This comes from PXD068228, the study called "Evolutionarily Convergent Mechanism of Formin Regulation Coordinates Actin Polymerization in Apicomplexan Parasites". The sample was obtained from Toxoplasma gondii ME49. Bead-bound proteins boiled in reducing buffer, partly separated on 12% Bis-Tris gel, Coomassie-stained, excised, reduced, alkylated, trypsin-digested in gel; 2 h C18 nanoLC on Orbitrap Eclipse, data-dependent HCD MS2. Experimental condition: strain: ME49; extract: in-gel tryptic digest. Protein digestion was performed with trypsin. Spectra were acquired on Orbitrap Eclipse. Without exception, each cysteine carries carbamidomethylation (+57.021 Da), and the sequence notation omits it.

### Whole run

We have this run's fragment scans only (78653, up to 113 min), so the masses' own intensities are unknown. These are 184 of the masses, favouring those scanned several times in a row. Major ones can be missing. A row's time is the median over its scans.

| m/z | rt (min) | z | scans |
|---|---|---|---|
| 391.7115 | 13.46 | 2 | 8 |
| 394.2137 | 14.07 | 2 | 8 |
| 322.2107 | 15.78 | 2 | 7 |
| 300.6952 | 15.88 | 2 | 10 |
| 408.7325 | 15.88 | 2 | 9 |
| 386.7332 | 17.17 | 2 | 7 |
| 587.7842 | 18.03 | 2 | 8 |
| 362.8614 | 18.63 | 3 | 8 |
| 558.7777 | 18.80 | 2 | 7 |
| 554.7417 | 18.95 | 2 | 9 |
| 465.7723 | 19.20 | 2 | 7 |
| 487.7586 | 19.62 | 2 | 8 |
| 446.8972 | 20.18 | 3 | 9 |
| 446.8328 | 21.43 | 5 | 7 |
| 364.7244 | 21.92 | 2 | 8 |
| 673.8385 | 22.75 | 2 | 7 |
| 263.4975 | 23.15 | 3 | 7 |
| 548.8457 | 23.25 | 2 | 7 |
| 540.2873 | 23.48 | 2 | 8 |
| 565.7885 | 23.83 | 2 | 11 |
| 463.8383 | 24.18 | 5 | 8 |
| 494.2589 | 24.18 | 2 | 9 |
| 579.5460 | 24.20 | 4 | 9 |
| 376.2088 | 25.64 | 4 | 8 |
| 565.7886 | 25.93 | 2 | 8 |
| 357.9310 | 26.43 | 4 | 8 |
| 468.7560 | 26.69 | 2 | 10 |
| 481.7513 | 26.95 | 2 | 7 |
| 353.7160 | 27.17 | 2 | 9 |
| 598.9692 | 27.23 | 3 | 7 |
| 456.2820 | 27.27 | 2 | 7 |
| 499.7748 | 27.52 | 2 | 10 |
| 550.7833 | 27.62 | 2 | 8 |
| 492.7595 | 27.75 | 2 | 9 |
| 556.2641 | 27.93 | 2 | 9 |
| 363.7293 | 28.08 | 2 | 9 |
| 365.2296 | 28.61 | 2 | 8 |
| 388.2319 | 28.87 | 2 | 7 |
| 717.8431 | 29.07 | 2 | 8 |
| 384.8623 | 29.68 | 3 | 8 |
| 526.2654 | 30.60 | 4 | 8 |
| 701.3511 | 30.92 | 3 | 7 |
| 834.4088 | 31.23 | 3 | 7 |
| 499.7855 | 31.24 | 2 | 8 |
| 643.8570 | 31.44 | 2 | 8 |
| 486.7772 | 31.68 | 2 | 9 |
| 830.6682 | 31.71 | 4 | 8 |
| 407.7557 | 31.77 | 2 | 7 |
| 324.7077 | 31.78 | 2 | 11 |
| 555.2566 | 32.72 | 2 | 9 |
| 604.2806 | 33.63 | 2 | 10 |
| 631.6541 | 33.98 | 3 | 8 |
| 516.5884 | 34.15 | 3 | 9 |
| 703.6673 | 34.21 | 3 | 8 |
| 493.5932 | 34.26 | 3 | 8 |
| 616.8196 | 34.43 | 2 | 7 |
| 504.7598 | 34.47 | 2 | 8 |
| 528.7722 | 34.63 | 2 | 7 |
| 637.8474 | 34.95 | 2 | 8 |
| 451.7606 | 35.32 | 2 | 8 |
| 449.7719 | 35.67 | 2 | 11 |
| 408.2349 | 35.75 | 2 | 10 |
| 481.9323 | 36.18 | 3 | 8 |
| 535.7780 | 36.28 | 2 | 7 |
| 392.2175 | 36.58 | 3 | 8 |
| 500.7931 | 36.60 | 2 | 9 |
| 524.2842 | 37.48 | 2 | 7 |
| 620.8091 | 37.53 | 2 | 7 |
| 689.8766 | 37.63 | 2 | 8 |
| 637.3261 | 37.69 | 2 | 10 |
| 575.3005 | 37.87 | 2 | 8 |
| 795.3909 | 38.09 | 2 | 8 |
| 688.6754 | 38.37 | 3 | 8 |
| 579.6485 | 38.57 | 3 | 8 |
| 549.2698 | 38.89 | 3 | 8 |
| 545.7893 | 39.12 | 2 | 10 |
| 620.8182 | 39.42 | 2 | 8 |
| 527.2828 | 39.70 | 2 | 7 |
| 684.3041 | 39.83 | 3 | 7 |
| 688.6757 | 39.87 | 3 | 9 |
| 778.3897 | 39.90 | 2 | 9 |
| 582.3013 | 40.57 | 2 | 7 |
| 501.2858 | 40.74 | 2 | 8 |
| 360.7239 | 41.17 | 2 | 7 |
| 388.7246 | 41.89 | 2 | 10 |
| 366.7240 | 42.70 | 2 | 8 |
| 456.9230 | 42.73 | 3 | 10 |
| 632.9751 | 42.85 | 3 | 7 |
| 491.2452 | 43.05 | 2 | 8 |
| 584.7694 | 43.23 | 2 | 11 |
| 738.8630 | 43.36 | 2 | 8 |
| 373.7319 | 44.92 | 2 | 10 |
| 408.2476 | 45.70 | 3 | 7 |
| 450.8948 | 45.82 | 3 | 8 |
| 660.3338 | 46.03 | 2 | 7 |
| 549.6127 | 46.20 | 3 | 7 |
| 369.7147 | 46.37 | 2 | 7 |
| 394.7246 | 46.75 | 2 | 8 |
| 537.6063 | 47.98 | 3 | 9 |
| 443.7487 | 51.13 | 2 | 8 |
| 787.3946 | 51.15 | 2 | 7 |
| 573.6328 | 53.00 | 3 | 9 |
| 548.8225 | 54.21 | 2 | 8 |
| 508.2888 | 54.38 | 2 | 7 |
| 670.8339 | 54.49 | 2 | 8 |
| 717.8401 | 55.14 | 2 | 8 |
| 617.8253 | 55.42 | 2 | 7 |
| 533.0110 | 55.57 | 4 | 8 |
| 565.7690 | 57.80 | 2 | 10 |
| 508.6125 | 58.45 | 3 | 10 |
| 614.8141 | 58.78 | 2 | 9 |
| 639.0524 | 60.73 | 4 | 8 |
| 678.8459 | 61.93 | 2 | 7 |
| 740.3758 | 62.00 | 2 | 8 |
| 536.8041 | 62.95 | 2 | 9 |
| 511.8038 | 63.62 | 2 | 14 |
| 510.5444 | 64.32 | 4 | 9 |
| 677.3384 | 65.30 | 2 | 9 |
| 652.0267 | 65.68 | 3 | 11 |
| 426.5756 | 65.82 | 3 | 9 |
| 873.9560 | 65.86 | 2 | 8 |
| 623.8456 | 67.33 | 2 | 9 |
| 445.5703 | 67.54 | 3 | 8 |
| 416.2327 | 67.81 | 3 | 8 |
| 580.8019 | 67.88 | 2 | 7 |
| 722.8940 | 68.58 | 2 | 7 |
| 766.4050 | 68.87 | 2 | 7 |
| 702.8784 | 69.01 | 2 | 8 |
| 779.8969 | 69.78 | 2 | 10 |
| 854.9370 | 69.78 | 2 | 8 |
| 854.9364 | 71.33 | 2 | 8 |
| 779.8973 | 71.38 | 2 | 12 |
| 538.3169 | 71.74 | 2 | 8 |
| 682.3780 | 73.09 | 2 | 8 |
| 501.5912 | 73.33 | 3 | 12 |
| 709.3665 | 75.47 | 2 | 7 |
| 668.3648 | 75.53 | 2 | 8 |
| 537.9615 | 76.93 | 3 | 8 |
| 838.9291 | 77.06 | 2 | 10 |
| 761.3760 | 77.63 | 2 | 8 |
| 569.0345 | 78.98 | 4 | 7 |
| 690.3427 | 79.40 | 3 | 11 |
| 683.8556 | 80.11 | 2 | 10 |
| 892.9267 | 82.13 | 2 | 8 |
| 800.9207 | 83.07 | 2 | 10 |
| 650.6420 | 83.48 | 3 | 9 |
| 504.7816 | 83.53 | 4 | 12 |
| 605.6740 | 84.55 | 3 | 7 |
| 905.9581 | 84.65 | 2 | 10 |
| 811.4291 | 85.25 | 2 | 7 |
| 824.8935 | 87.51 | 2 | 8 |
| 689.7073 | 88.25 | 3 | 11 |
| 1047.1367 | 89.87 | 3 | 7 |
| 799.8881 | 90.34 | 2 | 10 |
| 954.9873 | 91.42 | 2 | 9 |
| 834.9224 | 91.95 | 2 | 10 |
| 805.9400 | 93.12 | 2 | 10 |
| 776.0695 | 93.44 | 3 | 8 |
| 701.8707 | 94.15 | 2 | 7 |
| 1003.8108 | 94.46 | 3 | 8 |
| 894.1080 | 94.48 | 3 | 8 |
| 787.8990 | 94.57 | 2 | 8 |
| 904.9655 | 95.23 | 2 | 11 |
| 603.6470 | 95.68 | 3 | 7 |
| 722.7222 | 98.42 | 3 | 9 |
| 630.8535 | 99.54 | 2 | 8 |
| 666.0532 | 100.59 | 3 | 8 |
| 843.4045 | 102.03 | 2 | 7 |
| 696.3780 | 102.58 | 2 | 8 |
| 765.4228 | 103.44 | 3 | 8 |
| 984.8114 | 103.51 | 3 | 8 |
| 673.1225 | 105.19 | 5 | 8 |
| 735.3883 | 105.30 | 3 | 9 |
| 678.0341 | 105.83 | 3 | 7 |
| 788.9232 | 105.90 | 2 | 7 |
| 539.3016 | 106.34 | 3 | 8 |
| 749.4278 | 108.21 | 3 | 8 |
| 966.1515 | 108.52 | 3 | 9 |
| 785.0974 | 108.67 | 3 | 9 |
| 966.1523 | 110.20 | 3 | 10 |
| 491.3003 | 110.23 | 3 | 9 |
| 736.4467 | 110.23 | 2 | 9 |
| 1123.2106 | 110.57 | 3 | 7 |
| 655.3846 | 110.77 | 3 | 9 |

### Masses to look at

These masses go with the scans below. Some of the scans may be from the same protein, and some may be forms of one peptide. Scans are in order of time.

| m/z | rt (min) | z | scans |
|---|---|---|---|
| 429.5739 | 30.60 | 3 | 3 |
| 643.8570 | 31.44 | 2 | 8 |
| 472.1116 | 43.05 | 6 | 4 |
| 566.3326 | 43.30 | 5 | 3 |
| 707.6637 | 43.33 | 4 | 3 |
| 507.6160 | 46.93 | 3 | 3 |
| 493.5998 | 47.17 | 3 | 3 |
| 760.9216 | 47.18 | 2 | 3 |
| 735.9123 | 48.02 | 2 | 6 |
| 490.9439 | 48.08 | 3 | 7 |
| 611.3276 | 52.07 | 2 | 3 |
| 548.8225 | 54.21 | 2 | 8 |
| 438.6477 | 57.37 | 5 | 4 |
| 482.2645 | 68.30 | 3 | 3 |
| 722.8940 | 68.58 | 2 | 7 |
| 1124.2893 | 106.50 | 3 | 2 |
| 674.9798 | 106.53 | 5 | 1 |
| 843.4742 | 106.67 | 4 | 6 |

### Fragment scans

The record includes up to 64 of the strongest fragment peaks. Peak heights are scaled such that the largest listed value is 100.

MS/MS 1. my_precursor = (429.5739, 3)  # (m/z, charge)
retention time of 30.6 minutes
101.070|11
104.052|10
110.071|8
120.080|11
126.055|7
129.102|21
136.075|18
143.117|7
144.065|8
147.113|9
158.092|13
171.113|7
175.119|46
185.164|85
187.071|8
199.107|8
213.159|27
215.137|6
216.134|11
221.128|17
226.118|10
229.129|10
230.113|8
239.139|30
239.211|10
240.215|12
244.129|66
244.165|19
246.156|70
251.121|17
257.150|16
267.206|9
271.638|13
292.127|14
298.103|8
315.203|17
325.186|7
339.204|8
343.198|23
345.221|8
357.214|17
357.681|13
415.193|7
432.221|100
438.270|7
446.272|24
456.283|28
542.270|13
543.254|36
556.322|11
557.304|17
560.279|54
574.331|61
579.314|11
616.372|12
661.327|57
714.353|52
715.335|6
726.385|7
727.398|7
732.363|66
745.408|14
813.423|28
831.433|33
Possible sequences:
- LVSGVVATQGEAR: 99%
Matched peaks:
mz,ion
432.22,y4
185.16,a2
246.16,y2
244.13,VSG internal
732.36,y7
661.33,y6
560.28,y5
714.35,y7-H2O
175.12,y1
543.25,y5-NH3
831.43,y8
456.28,b5
813.42,y8-H2O
213.16,b2
343.20,VSGV internal
357.21,b4
357.68,y7-H2O^2+
271.64,y5-H2O^2+
158.09,y1-NH3
542.27,y5-H2O
101.07,Q immonium
226.12,VSG-H2O internal
229.13,y2-NH3
230.11,TQ internal
339.20,b4-H2O
187.07,GE internal
143.12,VA-CO internal
415.19,y4-NH3
438.27,b5-H2O
171.11,VA internal
715.34,y7-NH3

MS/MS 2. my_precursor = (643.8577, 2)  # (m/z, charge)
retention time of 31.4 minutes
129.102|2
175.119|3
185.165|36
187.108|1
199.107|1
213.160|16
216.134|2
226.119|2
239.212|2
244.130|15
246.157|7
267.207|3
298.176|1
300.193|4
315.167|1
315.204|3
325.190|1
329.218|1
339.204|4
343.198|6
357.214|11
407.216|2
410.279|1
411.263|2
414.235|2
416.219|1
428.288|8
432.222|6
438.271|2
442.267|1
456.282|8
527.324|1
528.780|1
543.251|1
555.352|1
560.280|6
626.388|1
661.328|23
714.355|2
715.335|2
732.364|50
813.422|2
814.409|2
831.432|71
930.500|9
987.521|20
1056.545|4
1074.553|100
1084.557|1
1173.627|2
The same neutral mass as scan 1, at another charge. Recurring here: that scan's b5, y1, y2, y4, y5, y6, y7 and y8.
Possible sequences:
- LVSGVVATQGEAR: 99%
Matched peaks:
mz,ion
1074.55,y11
831.43,y8
732.36,y7
185.17,a2
661.33,y6
987.52,y10
213.16,b2
244.13,VSG internal
357.21,b4
930.50,y9
456.28,b5
428.29,a5
246.16,y2
560.28,y5
343.20,VSGV internal
432.22,y4
339.20,b4-H2O
1056.55,y11-H2O
300.19,b3
175.12,y1
438.27,b5-H2O
714.36,y7-H2O
813.42,y8-H2O
1173.63,y12
407.22,y8-H2O^2+
226.12,VSG-H2O internal
715.34,y7-NH3
814.41,y8-NH3
543.25,y5-NH3
329.22,a4
555.35,b6
528.78,y11-H2O^2+
187.11,VS internal
416.22,y8^2+
626.39,b7

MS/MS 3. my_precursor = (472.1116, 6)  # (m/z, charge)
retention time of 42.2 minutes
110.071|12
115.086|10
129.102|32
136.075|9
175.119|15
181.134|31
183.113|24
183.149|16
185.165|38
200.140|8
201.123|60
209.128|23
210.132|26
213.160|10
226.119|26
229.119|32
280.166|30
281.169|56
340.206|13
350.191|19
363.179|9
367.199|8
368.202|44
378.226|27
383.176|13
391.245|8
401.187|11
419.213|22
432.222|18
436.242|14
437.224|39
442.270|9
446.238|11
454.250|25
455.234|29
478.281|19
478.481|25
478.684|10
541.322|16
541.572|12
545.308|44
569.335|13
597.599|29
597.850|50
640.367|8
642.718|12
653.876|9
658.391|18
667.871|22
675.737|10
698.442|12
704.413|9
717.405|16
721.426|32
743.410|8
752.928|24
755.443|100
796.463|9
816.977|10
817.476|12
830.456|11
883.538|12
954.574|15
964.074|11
Possible sequences:
- IVEVPQHVVHEK[Trimethyl]VTHVAKPIIQER: 70%
Matched peaks:
mz,ion
755.44,y6
545.31,y4
185.17,a2
721.43,y18^3+
378.23,y6^2+
432.22,y3
658.39,y5
954.57,y8
175.12,y1
642.72,y16^3+
110.07,H immonium
883.54,y7
213.16,b2
675.74,y17^3+
442.27,y7^2+
363.18,PQH internal
796.46,y20^3+

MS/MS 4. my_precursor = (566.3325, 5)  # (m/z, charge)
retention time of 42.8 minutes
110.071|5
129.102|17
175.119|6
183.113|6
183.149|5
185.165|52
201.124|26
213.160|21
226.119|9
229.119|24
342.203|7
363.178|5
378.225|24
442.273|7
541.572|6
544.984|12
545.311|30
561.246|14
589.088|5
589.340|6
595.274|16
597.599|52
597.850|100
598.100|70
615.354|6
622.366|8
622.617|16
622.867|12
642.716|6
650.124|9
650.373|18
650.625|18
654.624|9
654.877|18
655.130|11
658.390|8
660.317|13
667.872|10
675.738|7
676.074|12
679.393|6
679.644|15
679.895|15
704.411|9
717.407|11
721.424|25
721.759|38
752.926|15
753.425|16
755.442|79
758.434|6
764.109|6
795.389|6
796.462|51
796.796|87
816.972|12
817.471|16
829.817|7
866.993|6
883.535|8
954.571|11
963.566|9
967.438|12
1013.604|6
Possible sequences:
- IVEVPQHVVHEK[Trimethyl]VTHVAKPIIQER: 75%
Matched peaks:
mz,ion
796.80,y20^3+ 13C
755.44,y6
185.17,a2
796.46,y20^3+
721.76,y18^3+ 13C
545.31,y4
721.42,y18^3+
378.23,y6^2+
213.16,b2
676.07,y17^3+ 13C
954.57,y8
963.57,y16^2+
658.39,y5
883.54,y7
442.27,y7^2+
675.74,y17^3+
342.20,b3
642.72,y16^3+
764.11,y19^3+
175.12,y1
110.07,H immonium
363.18,PQH internal

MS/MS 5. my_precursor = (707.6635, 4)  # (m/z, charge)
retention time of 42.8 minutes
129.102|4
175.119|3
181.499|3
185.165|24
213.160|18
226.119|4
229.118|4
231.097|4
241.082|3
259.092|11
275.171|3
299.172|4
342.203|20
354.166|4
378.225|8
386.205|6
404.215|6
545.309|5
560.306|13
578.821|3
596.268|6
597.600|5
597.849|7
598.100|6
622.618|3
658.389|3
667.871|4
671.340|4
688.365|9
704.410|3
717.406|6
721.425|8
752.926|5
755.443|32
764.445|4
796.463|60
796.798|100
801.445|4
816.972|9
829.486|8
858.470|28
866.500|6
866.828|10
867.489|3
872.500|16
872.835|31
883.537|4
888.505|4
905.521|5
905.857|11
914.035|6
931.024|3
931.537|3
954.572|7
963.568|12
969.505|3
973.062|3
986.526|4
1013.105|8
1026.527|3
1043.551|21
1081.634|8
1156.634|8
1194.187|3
Possible sequences:
- IVEVPQHVVHEK[Trimethyl]VTHVAKPIIQER: 80%
Matched peaks:
mz,ion
796.80,y20^3+ 13C
796.46,y20^3+
755.44,y6
872.84,y22^3+ 13C
185.17,a2
342.20,b3
213.16,b2
872.50,y22^3+
963.57,y16^2+
905.86,y23^3+ 13C
1013.11,y17^2+
829.49,y21^3+
1081.63,y18^2+
378.23,y6^2+
721.43,y18^3+
954.57,y8
914.04,y15^2+
905.52,y23^3+
545.31,y4
229.12,VE internal
883.54,y7
226.12,PQ internal
1194.19,y20^2+
175.12,y1
658.39,y5
973.06,b17^2+

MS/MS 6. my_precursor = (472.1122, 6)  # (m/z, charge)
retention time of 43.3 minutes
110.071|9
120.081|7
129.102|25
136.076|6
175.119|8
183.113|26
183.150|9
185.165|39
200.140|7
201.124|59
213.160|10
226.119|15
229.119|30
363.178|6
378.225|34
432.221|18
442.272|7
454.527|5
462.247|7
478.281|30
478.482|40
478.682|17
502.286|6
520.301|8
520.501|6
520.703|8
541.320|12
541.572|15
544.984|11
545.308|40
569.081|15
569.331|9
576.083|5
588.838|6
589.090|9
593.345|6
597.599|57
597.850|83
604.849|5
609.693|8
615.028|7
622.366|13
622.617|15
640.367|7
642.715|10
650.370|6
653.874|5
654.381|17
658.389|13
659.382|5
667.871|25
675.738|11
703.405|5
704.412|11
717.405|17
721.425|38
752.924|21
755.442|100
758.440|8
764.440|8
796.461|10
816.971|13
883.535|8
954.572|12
Possible sequences:
- IVEVPQHVVHEK[Trimethyl]VTHVAKPIIQER: 70%
Matched peaks:
mz,ion
755.44,y6
545.31,y4
185.17,a2
721.43,y18^3+
378.23,y6^2+
432.22,y3
658.39,y5
954.57,y8
675.74,y17^3+
642.72,y16^3+
213.16,b2
796.46,y20^3+
110.07,H immonium
883.54,y7
609.69,y15^3+
175.12,y1
442.27,y7^2+
462.25,VPQH internal
363.18,PQH internal

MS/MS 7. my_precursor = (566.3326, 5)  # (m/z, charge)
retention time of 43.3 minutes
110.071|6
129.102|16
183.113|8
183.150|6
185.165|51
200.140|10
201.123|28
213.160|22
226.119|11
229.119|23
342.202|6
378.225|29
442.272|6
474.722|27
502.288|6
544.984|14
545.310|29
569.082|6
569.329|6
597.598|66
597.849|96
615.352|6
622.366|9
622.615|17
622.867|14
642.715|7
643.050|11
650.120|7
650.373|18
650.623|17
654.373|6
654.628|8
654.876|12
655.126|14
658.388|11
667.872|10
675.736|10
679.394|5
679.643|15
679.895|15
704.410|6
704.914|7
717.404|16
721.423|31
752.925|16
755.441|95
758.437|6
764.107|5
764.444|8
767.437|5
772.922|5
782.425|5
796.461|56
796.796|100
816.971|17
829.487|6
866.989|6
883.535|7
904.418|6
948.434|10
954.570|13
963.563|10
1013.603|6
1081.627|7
Possible sequences:
- IVEVPQHVVHEK[Trimethyl]VTHVAKPIIQER: 75%
Matched peaks:
mz,ion
796.80,y20^3+ 13C
755.44,y6
796.46,y20^3+
185.17,a2
721.42,y18^3+
378.23,y6^2+
545.31,y4
213.16,b2
954.57,y8
658.39,y5
643.05,y16^3+ 13C
675.74,y17^3+
963.56,y16^2+
764.44,y19^3+ 13C
883.54,y7
642.72,y16^3+
1081.63,y18^2+
342.20,b3
442.27,y7^2+
110.07,H immonium
829.49,y21^3+
764.11,y19^3+

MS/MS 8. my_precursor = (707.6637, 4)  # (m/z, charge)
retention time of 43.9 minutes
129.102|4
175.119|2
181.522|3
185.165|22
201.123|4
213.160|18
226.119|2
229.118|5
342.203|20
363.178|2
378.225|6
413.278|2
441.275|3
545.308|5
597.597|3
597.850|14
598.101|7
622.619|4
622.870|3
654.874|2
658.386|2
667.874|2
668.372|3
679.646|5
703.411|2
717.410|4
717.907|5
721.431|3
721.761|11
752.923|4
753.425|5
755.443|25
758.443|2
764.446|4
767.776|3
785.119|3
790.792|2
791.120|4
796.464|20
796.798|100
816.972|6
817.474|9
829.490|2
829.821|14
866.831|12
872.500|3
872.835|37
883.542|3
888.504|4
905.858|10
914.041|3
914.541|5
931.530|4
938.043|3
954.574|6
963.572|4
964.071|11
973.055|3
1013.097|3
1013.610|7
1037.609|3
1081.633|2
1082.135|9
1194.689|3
Possible sequences:
- IVEVPQHVVHEK[Trimethyl]VTHVAKPIIQER: 80%
Matched peaks:
mz,ion
755.44,y6
185.17,a2
342.20,b3
796.46,y20^3+
213.16,b2
378.23,y6^2+
954.57,y8
545.31,y4
914.54,y15^2+ 13C
963.57,y16^2+
914.04,y15^2+
883.54,y7
441.28,b4
721.43,y18^3+
1013.10,y17^2+
973.06,b17^2+
872.50,y22^3+
1081.63,y18^2+
829.49,y21^3+
363.18,PQH internal
703.41,parent-NH3^4+
175.12,y1
658.39,y5
413.28,a4

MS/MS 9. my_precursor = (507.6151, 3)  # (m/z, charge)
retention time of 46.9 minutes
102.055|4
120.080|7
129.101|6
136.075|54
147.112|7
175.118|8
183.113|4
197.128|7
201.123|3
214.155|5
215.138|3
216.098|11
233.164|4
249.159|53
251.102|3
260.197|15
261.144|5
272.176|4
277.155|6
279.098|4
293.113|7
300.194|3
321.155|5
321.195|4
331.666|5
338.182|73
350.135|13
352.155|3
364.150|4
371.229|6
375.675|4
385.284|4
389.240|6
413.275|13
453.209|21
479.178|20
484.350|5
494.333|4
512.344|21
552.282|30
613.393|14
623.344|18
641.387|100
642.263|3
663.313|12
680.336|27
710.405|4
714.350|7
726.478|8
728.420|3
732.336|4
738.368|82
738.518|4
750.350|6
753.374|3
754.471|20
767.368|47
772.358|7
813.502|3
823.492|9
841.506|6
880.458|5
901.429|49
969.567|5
Possible sequences:
- EK[Trimethyl]IVEISQVDYR: 90%
Matched peaks:
mz,ion
641.39,b5
338.18,y2
136.08,Y immonium
767.37,y6
552.28,y4
680.34,y5
512.34,b4
453.21,y3
754.47,b6
613.39,a5
413.28,b3
663.31,y5-NH3
216.10,SQ internal
823.49,b7-H2O
726.48,a6
175.12,y1
841.51,b7
484.35,a4
880.46,y7
969.57,b8
321.16,y2-NH3
331.67,y5-H2O^2+
279.10,DY internal
321.20,b5^2+
375.68,y6-NH3^2+
385.28,a3
102.06,a1
183.11,IS-H2O internal
494.33,b4-H2O
201.12,IS internal
251.10,DY-CO internal
300.19,b2

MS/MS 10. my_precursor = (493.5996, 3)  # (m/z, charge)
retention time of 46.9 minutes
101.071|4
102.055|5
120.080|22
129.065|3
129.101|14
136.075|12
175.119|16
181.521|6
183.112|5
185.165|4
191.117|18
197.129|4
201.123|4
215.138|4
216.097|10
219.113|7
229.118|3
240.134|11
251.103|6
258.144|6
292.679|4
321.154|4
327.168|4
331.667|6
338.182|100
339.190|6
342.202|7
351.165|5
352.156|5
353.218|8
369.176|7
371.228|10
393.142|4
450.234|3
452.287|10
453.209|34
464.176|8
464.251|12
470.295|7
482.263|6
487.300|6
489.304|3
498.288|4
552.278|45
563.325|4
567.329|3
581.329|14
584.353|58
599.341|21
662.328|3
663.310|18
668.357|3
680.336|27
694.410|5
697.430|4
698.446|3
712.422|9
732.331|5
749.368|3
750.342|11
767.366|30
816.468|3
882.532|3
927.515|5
Against scan 9, this peptide measures about 42.05 Da lighter. Shared peaks include scan 9's y1, y2, y3, y4, y5 and y6. Shifted by that mass: scan 9's b2 to 258.14, b3 to 371.23, b4 to 470.30, b5 to 599.34, b6 to 712.42.
Possible sequences:
- EKIVEISQVDYR: 99%
Matched peaks:
mz,ion
338.18,y2
552.28,y4
453.21,y3
767.37,y6
680.34,y5
599.34,b5
663.31,y5-NH3
175.12,y1
581.33,b5-H2O
136.08,Y immonium
240.13,b2-H2O
750.34,y6-NH3
216.10,SQ internal
371.23,b3
452.29,b4-H2O
712.42,b6
353.22,b3-H2O
470.30,b4
342.20,IVE internal
258.14,b2
331.67,y5-H2O^2+
694.41,b6-H2O
183.11,IS-H2O internal
927.52,b8
102.06,a1
101.07,Q immonium
321.15,y2-NH3
201.12,IS internal
662.33,y5-H2O
229.12,VE internal

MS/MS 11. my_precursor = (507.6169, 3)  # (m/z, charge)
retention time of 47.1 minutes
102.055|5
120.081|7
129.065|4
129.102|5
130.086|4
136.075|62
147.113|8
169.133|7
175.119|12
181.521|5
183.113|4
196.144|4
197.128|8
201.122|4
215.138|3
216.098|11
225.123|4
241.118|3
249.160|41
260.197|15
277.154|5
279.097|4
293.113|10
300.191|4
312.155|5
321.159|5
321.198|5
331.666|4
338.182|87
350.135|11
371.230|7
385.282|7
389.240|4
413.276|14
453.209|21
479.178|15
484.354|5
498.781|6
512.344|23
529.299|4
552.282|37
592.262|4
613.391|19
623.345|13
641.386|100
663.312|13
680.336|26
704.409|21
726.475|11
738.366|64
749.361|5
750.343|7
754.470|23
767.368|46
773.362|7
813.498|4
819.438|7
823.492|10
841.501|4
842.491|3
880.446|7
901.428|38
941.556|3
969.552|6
Same precursor as scan 9 and at about the same time. Shared peaks include scan 9's b7, y1, y2, y3, y4, y5, y6 and y7.
Possible sequences:
- EK[Trimethyl]IVEISQVDYR: 85%
Matched peaks:
mz,ion
641.39,b5
338.18,y2
136.08,Y immonium
767.37,y6
552.28,y4
680.34,y5
754.47,b6
512.34,b4
453.21,y3
613.39,a5
413.28,b3
663.31,y5-NH3
175.12,y1
216.10,SQ internal
726.48,a6
823.49,b7-H2O
750.34,y6-NH3
880.45,y7
385.28,a3
749.36,y6-H2O
102.06,a1
321.16,y2-NH3
321.20,b5^2+
331.67,y5-H2O^2+
183.11,IS-H2O internal
841.50,b7
279.10,DY internal
300.19,b2
201.12,IS internal

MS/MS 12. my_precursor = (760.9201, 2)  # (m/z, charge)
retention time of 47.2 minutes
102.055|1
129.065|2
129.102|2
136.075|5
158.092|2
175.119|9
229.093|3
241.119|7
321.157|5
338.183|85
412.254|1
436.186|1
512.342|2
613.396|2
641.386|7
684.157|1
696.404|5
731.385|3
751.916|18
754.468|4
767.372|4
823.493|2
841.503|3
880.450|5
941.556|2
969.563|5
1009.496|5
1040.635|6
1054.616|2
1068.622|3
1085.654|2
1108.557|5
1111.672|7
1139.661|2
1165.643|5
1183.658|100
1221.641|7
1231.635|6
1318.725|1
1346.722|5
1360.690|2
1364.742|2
The same neutral mass as scan 9, at another charge and at about the same time. Shared peaks include scan 9's b5, b6, b7, b8, y1, y2, y6 and y7.
Possible sequences:
- EK[Trimethyl]IVEISQVDYR: 90%
Matched peaks:
mz,ion
1183.66,b10
338.18,y2
751.92,parent-H2O^2+
175.12,y1
641.39,b5
1221.64,y10
1040.64,a9
880.45,y7
1108.56,y9
696.40,y11^2+
321.16,y2-NH3
969.56,b8
1165.64,b10-H2O
1009.50,y8
1346.72,b11
136.08,Y immonium
754.47,b6
767.37,y6
1068.62,b9
841.50,b7
158.09,y1-NH3
512.34,b4
823.49,b7-H2O
613.40,a5
1318.73,a11
412.25,b7-H2O^2+
436.19,y3-NH3
102.06,a1

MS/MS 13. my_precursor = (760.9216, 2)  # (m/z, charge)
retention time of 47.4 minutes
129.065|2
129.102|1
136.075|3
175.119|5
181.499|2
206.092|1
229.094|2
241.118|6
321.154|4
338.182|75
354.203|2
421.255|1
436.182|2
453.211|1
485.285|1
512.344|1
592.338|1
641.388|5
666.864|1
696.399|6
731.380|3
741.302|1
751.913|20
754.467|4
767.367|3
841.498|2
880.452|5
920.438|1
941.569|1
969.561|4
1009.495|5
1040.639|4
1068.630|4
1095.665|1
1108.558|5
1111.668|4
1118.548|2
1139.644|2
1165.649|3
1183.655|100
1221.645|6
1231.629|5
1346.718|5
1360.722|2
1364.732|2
Same neutral mass as scan 11, at another charge and at about the same time. Shared peaks include scan 11's b5, b6, b7, y1, y2, y3, y6 and y7.
Possible sequences:
- EK[Trimethyl]IVEISQVDYR: 90%
Matched peaks:
mz,ion
1183.66,b10
338.18,y2
751.91,parent-H2O^2+
696.40,y11^2+
1221.65,y10
1009.50,y8
641.39,b5
175.12,y1
1108.56,y9
880.45,y7
1346.72,b11
321.15,y2-NH3
1068.63,b9
969.56,b8
754.47,b6
1040.64,a9
767.37,y6
136.08,Y immonium
1165.65,b10-H2O
436.18,y3-NH3
841.50,b7
941.57,a8
512.34,b4
453.21,y3
485.29,b8^2+
421.26,b7^2+

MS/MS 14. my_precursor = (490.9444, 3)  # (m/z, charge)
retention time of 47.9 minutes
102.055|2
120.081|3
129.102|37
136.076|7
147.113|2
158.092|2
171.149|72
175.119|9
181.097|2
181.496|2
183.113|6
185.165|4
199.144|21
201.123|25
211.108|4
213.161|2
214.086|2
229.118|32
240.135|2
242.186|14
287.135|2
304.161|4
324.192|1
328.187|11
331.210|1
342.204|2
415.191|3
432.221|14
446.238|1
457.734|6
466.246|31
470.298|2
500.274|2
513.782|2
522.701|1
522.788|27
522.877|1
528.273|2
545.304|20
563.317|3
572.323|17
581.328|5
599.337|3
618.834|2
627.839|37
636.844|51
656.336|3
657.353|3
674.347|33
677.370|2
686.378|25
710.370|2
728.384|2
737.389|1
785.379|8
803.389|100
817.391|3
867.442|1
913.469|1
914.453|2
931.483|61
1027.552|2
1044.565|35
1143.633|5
Possible sequences:
- VVEVLKEEIQER: 99%
Matched peaks:
mz,ion
803.39,y6
171.15,a2
931.48,y7
636.84,y10^2+
627.84,y10-H2O^2+
1044.57,y8
674.35,y5
229.12,VE internal
466.25,y7^2+
522.79,y8^2+
201.12,VE-CO internal
686.38,y11^2+
199.14,b2
545.30,y4
572.32,y9^2+
432.22,y3
242.19,LK internal
328.19,b3
175.12,y1
785.38,y6-H2O
457.73,y7-NH3^2+
1143.63,y9
211.11,VE-H2O internal
304.16,y2
185.17,VL-CO internal
415.19,y3-NH3
656.34,y5-H2O
563.32,y9-H2O^2+
470.30,EVLK internal
342.20,EVL internal
513.78,y8-H2O^2+
500.27,LKEE internal
914.45,y7-NH3
528.27,y4-NH3
1027.55,y8-NH3
677.37,y11-H2O^2+
213.16,VL internal
287.14,y2-NH3
158.09,y1-NH3
102.06,E immonium
913.47,y7-H2O
324.19,EVL-H2O internal

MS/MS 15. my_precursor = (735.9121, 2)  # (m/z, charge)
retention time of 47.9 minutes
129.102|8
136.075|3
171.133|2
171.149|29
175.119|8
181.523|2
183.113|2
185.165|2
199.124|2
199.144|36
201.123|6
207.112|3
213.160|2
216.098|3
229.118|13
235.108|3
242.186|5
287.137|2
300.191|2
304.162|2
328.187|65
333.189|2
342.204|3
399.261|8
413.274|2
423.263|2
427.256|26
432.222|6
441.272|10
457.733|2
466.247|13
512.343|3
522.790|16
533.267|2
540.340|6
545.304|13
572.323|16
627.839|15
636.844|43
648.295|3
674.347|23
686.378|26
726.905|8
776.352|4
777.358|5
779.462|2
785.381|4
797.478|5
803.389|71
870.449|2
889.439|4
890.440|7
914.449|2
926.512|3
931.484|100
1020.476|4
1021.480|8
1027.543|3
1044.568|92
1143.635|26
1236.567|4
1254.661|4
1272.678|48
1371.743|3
The same neutral mass as scan 14, in a different charge state and at about the same time. Shared peaks include scan 14's y7, y7^2+, y8, y8^2+, y9, y9^2+, y10^2+ and y11^2+.
Possible sequences:
- VVEVLKEEIQER: 99%
Matched peaks:
mz,ion
931.48,y7
1044.57,y8
803.39,y6
328.19,b3
1272.68,y10
636.84,y10^2+
199.14,b2
171.15,a2
1143.64,y9
427.26,b4
686.38,y11^2+
674.35,y5
572.32,y9^2+
522.79,y8^2+
627.84,y10-H2O^2+
466.25,y7^2+
229.12,VE internal
545.30,y4
441.27,VEVL internal
175.12,y1
726.91,parent-H2O^2+
399.26,a4
432.22,y3
540.34,b5
201.12,VE-CO internal
797.48,b7
242.19,LK internal
1254.66,y10-H2O
785.38,y6-H2O
926.51,b8
1371.74,y11
1027.54,y8-NH3
512.34,a5
342.20,EVL internal
304.16,y2
213.16,VL internal
300.19,a3
457.73,y7-NH3^2+
185.17,VL-CO internal
287.14,y2-NH3
779.46,b7-H2O
Probable second peptide in the scan: YASQMLQDAESAR, 2+, precursor 735.34. Ions: b2 235.11, y3 333.19, y5 533.27, y6 648.30, y7 776.35, y8 889.44, y9 1020.48

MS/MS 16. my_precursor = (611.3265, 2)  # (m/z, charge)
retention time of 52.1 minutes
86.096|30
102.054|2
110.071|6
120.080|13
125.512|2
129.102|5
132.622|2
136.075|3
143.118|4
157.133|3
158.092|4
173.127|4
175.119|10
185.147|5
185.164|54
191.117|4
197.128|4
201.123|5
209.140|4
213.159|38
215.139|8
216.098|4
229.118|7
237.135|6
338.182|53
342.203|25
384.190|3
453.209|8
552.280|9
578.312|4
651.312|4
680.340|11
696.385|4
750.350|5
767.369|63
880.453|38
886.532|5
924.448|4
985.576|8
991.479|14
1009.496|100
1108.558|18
Relative to scan 10, the neutral mass is about 257.14 Da lighter. Shared peaks include scan 10's y1, y2, y3, y4, y5 and y6. Moved by the same mass: scan 10's b4 to 213.16 (b2 here), b5 to 342.20 (b3 here).
Possible sequences:
- IVEISQVDYR: 99%
Matched peaks:
mz,ion
1009.50,y8
767.37,y6
185.16,a2
338.18,y2
880.45,y7
213.16,b2
86.10,L/I immonium
342.20,b3
1108.56,y9
991.48,y8-H2O
680.34,y5
175.12,y1
552.28,y4
453.21,y3
229.12,VE internal
201.12,IS internal
750.35,y6-NH3
216.10,SQ internal
158.09,y1-NH3
173.13,IS-CO internal
384.19,y6^2+
136.08,Y immonium
102.05,E immonium

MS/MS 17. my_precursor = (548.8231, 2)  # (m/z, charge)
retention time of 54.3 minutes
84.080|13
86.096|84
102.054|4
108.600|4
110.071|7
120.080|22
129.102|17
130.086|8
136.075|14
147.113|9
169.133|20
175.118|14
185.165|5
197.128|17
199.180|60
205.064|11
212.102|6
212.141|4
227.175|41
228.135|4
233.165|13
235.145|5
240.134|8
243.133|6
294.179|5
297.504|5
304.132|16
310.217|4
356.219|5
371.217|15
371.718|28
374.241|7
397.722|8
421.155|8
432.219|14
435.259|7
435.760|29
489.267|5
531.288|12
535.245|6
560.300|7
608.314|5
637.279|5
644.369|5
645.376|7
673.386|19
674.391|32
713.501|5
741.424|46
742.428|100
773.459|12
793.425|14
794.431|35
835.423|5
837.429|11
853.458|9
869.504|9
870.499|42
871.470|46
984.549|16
Possible sequences:
- ILEPLVQER: 99%
Matched peaks:
mz,ion
86.10,L/I immonium
199.18,a2
741.42,y6
227.18,b2
371.22,y6^2+
175.12,y1
432.22,y3
531.29,y4
435.26,b4-H2O
644.37,y5
356.22,b3
102.05,E immonium

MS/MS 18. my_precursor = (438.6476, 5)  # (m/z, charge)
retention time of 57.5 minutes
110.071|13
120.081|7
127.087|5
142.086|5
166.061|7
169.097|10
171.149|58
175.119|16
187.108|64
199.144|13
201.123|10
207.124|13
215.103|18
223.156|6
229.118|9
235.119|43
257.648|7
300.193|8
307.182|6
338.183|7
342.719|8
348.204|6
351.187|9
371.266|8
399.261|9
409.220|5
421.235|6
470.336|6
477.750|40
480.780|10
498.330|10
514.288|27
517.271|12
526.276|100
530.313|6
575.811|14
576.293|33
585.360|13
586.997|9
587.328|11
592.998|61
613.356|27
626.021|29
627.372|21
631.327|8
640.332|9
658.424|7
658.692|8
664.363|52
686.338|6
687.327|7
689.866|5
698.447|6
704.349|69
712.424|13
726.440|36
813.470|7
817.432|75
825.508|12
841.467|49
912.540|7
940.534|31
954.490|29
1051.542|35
Possible sequences:
- VVDVEK[Trimethyl]VVEVPHIQHTYR: 85%
Matched peaks:
mz,ion
526.28,y8^2+
817.43,y6
704.35,y5
187.11,VD-CO internal
593.00,y14^3+
171.15,a2
664.36,y16^3+
235.12,PH internal
477.75,y7^2+
1051.54,y8
576.29,y4
954.49,y7
626.02,y15^3+
514.29,DVEK[Trimethyl] internal
215.10,VD internal
175.12,y1
575.81,y9^2+
207.12,PH-CO internal
712.42,b6
199.14,b2
110.07,H immonium
517.27,y8-H2O^2+
201.12,VE-CO internal
498.33,VEK[Trimethyl]V internal
351.19,y8^3+
399.26,VEK[Trimethyl] internal
640.33,y10^2+
229.12,VE internal
300.19,EK[Trimethyl] internal
631.33,y10-H2O^2+
338.18,y2
687.33,y5-NH3
686.34,y5-H2O
348.20,b6-NH3^2+
409.22,y6^2+
689.87,y11^2+

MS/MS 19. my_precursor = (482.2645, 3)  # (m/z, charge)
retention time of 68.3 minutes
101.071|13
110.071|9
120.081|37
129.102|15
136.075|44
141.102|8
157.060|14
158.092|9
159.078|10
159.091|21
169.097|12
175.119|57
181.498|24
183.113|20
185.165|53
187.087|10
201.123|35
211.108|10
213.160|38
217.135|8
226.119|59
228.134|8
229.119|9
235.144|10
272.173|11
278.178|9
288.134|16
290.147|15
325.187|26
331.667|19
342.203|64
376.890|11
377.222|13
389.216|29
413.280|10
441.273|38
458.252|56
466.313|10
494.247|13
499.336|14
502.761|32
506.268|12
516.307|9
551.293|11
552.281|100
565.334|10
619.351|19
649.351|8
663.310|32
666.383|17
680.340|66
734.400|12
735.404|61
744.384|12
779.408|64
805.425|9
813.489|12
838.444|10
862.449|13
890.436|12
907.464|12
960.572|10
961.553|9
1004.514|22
Possible sequences:
- VIEVPQVQYVDR: 99%
Matched peaks:
mz,ion
552.28,y4
680.34,y5
779.41,y6
342.20,b3
226.12,PQ internal
175.12,y1
185.17,a2
136.08,Y immonium
441.27,b4
213.16,b2
201.12,EV-CO internal
502.76,y8^2+
663.31,y5-NH3
389.22,y3
325.19,VPQ internal
1004.51,y8
331.67,y5-H2O^2+
666.38,b6
290.15,y2
101.07,Q immonium
494.25,y8-NH3^2+
907.46,y7
890.44,y7-NH3
413.28,a4
211.11,EV-H2O internal
229.12,EV internal
158.09,y1-NH3
649.35,b6-NH3
228.13,QV internal

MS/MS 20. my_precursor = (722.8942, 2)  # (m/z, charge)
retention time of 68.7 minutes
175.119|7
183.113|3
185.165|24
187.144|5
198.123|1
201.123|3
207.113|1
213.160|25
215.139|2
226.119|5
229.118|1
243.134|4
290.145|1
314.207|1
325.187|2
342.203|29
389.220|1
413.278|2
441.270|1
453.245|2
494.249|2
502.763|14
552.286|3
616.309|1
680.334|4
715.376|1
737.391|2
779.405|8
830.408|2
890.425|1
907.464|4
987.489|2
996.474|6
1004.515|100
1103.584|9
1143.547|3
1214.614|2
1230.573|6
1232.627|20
The same neutral mass as scan 19, at another charge and at about the same time. Shared peaks include scan 19's b4, y1, y2, y5, y6, y7, y8 and y8^2+.
Possible sequences:
- VIEVPQVQYVDR: 99%
Matched peaks:
mz,ion
1004.52,y8
342.20,b3
213.16,b2
185.17,a2
1232.63,y10
502.76,y8^2+
1103.58,y9
779.41,y6
175.12,y1
226.12,PQ internal
907.46,y7
680.33,y5
243.13,IE internal
201.12,EV-CO internal
987.49,y8-NH3
325.19,VPQ internal
413.28,a4
494.25,y8-NH3^2+
1214.61,y10-H2O
215.14,IE-CO internal
453.25,PQVQ internal
715.38,PQVQYV internal
616.31,PQVQY internal
229.12,EV internal
441.27,b4
198.12,PQ-CO internal
290.15,y2
314.21,a3

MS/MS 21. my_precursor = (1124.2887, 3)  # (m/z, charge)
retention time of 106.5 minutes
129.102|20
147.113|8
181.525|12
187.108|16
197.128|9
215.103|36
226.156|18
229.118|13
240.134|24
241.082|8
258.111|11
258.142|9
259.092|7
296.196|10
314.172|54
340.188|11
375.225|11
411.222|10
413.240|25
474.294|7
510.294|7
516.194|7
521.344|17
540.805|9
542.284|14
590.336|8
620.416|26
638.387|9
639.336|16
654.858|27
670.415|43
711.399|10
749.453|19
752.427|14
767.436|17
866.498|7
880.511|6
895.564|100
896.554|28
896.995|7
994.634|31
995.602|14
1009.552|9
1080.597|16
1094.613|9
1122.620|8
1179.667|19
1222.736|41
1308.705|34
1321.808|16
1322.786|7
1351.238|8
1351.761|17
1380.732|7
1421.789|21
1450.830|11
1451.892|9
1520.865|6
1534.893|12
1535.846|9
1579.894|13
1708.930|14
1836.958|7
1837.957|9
Possible sequences:
- DVVVEKPLEAVEILQEEEVVEVPKPVVVEK: 99%
Matched peaks:
mz,ion
895.56,y8
314.17,b3
670.42,y6
1222.74,y11
215.10,b2
1308.71,b12
994.63,y9
654.86,b12^2+
620.42,PKPVVV internal
413.24,b4
1421.79,b13
129.10,y1-H2O
1179.67,b11
226.16,KP internal
767.44,b7
521.34,PKPVV internal
1080.60,b10
187.11,a2
1321.81,y12
639.34,PLEAVE internal
1708.93,y15
542.28,b5
229.12,VE internal
1579.89,y14
1534.89,b14
375.23,y3
340.19,PLE internal
258.11,QE internal
711.40,b13^2+
411.22,PLEA internal
296.20,PVV internal
1009.55,b9
258.14,y2-H2O
540.81,b10^2+
197.13,VP internal
1351.24,b24^2+
147.11,y1
590.34,b11^2+
241.08,EE-H2O internal
516.19,QEEE internal
510.29,PLEAV internal
474.29,y4
259.09,EE internal
880.51,b8

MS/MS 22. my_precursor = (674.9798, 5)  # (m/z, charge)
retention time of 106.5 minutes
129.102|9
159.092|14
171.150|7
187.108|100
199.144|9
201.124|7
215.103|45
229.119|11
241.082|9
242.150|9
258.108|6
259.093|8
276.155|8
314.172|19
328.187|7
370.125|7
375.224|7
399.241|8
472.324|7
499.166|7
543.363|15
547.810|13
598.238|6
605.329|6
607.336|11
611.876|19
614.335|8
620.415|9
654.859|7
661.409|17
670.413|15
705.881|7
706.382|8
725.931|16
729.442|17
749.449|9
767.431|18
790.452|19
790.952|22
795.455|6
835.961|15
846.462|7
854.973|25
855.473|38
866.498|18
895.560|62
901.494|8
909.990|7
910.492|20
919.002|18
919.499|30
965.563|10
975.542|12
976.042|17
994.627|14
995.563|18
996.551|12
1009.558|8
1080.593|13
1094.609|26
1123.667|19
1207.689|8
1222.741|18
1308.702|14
The same neutral mass as scan 21, at another charge and at about the same time. The peaks in common include that scan's b10, b12, b12^2+, y3, y6, y8, y9 and y11.
Possible sequences:
- DVVVEKPLEAVEILQEEEVVEVPKPVVVEK: 99%
Matched peaks:
mz,ion
187.11,a2
895.56,y8
215.10,b2
855.47,y15^2+ 13C
919.50,y16^2+ 13C
854.97,y15^2+
790.95,y14^2+ 13C
910.49,y16-NH3^2+
611.88,y11^2+
790.45,y14^2+
314.17,b3
1123.67,y10
919.00,y16^2+
767.43,b7
1222.74,y11
661.41,y12^2+
976.04,y17^2+ 13C
725.93,y13^2+
670.41,y6
1308.70,b12
994.63,y9
1080.59,b10
975.54,y17^2+
229.12,VE internal
241.08,EE-H2O internal
129.10,y1-H2O
620.42,PKPVVV internal
242.15,LQ internal
199.14,VV internal
276.16,y2
1009.56,b9
259.09,EE internal
171.15,VV-CO internal
654.86,b12^2+
846.46,y15-NH3^2+
328.19,VVE internal
909.99,y16-H2O^2+
201.12,VE-CO internal
375.22,y3
258.11,QE internal

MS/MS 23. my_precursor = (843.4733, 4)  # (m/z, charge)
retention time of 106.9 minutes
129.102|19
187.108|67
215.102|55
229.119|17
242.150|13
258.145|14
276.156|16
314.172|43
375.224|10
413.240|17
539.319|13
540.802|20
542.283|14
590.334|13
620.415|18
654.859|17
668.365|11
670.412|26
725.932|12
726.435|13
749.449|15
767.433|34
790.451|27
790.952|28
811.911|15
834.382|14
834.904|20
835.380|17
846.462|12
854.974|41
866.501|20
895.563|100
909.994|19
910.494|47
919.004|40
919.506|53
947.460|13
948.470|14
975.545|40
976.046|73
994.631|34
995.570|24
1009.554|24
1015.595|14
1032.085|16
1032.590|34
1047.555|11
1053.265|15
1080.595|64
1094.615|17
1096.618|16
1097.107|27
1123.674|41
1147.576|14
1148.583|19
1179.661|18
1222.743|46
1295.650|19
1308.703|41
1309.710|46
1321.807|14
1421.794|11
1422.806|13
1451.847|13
The same neutral mass as scan 22, in a different charge state and at about the same time. Recurring here: that scan's y9, y10, y11, y13^2+, y14^2+, y15^2+, y16^2+ and y17^2+.
Possible sequences:
- DVVVEKPLEAVEILQEEEVVEVPKPVVVEK: 99%
Matched peaks:
mz,ion
895.56,y8
976.05,y17^2+ 13C
187.11,a2
1080.60,b10
215.10,b2
919.51,y16^2+ 13C
910.49,y16-NH3^2+
1309.71,b12 13C
1222.74,y11
314.17,b3
854.97,y15^2+
1308.70,b12
1123.67,y10
975.55,y17^2+
919.00,y16^2+
767.43,b7
1032.59,y18^2+ 13C
994.63,y9
790.95,y14^2+ 13C
790.45,y14^2+
670.41,y6
1009.55,b9
540.80,b10^2+
129.10,y1-H2O
909.99,y16-H2O^2+
1179.66,b11
620.42,PKPVVV internal
654.86,b12^2+
413.24,b4
229.12,VE internal
1096.62,y19^2+
276.16,y2
1032.09,y18^2+
1321.81,y12
542.28,b5
258.15,y2-H2O
1422.81,b13 13C
590.33,b11^2+
242.15,LQ internal
726.44,y13^2+ 13C
725.93,y13^2+
846.46,y15-NH3^2+
1421.79,b13
375.22,y3

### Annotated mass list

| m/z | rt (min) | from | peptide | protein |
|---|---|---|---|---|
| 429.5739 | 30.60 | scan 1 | LVSGVVATQGEAR | ALV4 |
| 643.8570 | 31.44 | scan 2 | LVSGVVATQGEAR | ALV4 |
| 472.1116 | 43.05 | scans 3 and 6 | IVEVPQHVVHEK[Trimethyl]VTHVAKPIIQER (uncertain) | ALV4, if the peptide is right |
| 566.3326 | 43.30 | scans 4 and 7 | IVEVPQHVVHEK[Trimethyl]VTHVAKPIIQER (uncertain) | ALV4, if the peptide is right |
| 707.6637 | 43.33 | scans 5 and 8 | IVEVPQHVVHEK[Trimethyl]VTHVAKPIIQER (uncertain) | ALV4, if the peptide is right |
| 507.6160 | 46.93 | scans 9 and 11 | EK[Trimethyl]IVEISQVDYR | ALV4 |
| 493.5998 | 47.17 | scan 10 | EKIVEISQVDYR | ALV4 |
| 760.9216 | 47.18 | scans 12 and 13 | EK[Trimethyl]IVEISQVDYR | ALV4 |
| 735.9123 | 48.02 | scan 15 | VVEVLKEEIQER | ALV4 |
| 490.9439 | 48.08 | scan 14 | VVEVLKEEIQER | ALV4 |
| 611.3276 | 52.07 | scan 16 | IVEISQVDYR | ALV4 |
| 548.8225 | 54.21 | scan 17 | ILEPLVQER | ALV4 |
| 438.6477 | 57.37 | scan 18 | VVDVEK[Trimethyl]VVEVPHIQHTYR | ALV4 |
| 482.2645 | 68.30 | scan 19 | VIEVPQVQYVDR | ALV4 |
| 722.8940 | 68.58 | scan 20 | VIEVPQVQYVDR | ALV4 |
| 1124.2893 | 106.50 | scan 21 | DVVVEKPLEAVEILQEEEVVEVPKPVVVEK | ALV4 |
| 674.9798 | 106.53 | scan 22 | DVVVEKPLEAVEILQEEEVVEVPKPVVVEK | ALV4 |
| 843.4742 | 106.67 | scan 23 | DVVVEKPLEAVEILQEEEVVEVPKPVVVEK | ALV4 |

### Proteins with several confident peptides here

- Scans 1, 2, 9, 10, 11, 12, 13, 14, 15, 16, 17, 18, 19, 20, 21, 22 and 23: 8 peptides of Alveolin domain containing intermediate filament IMC4 (ALV4, A0A125YPZ0). These scans cover residues 30-75 and 158-217 of its 452 residues. Scans 3, 4, 5, 6, 7 and 8 may belong here too.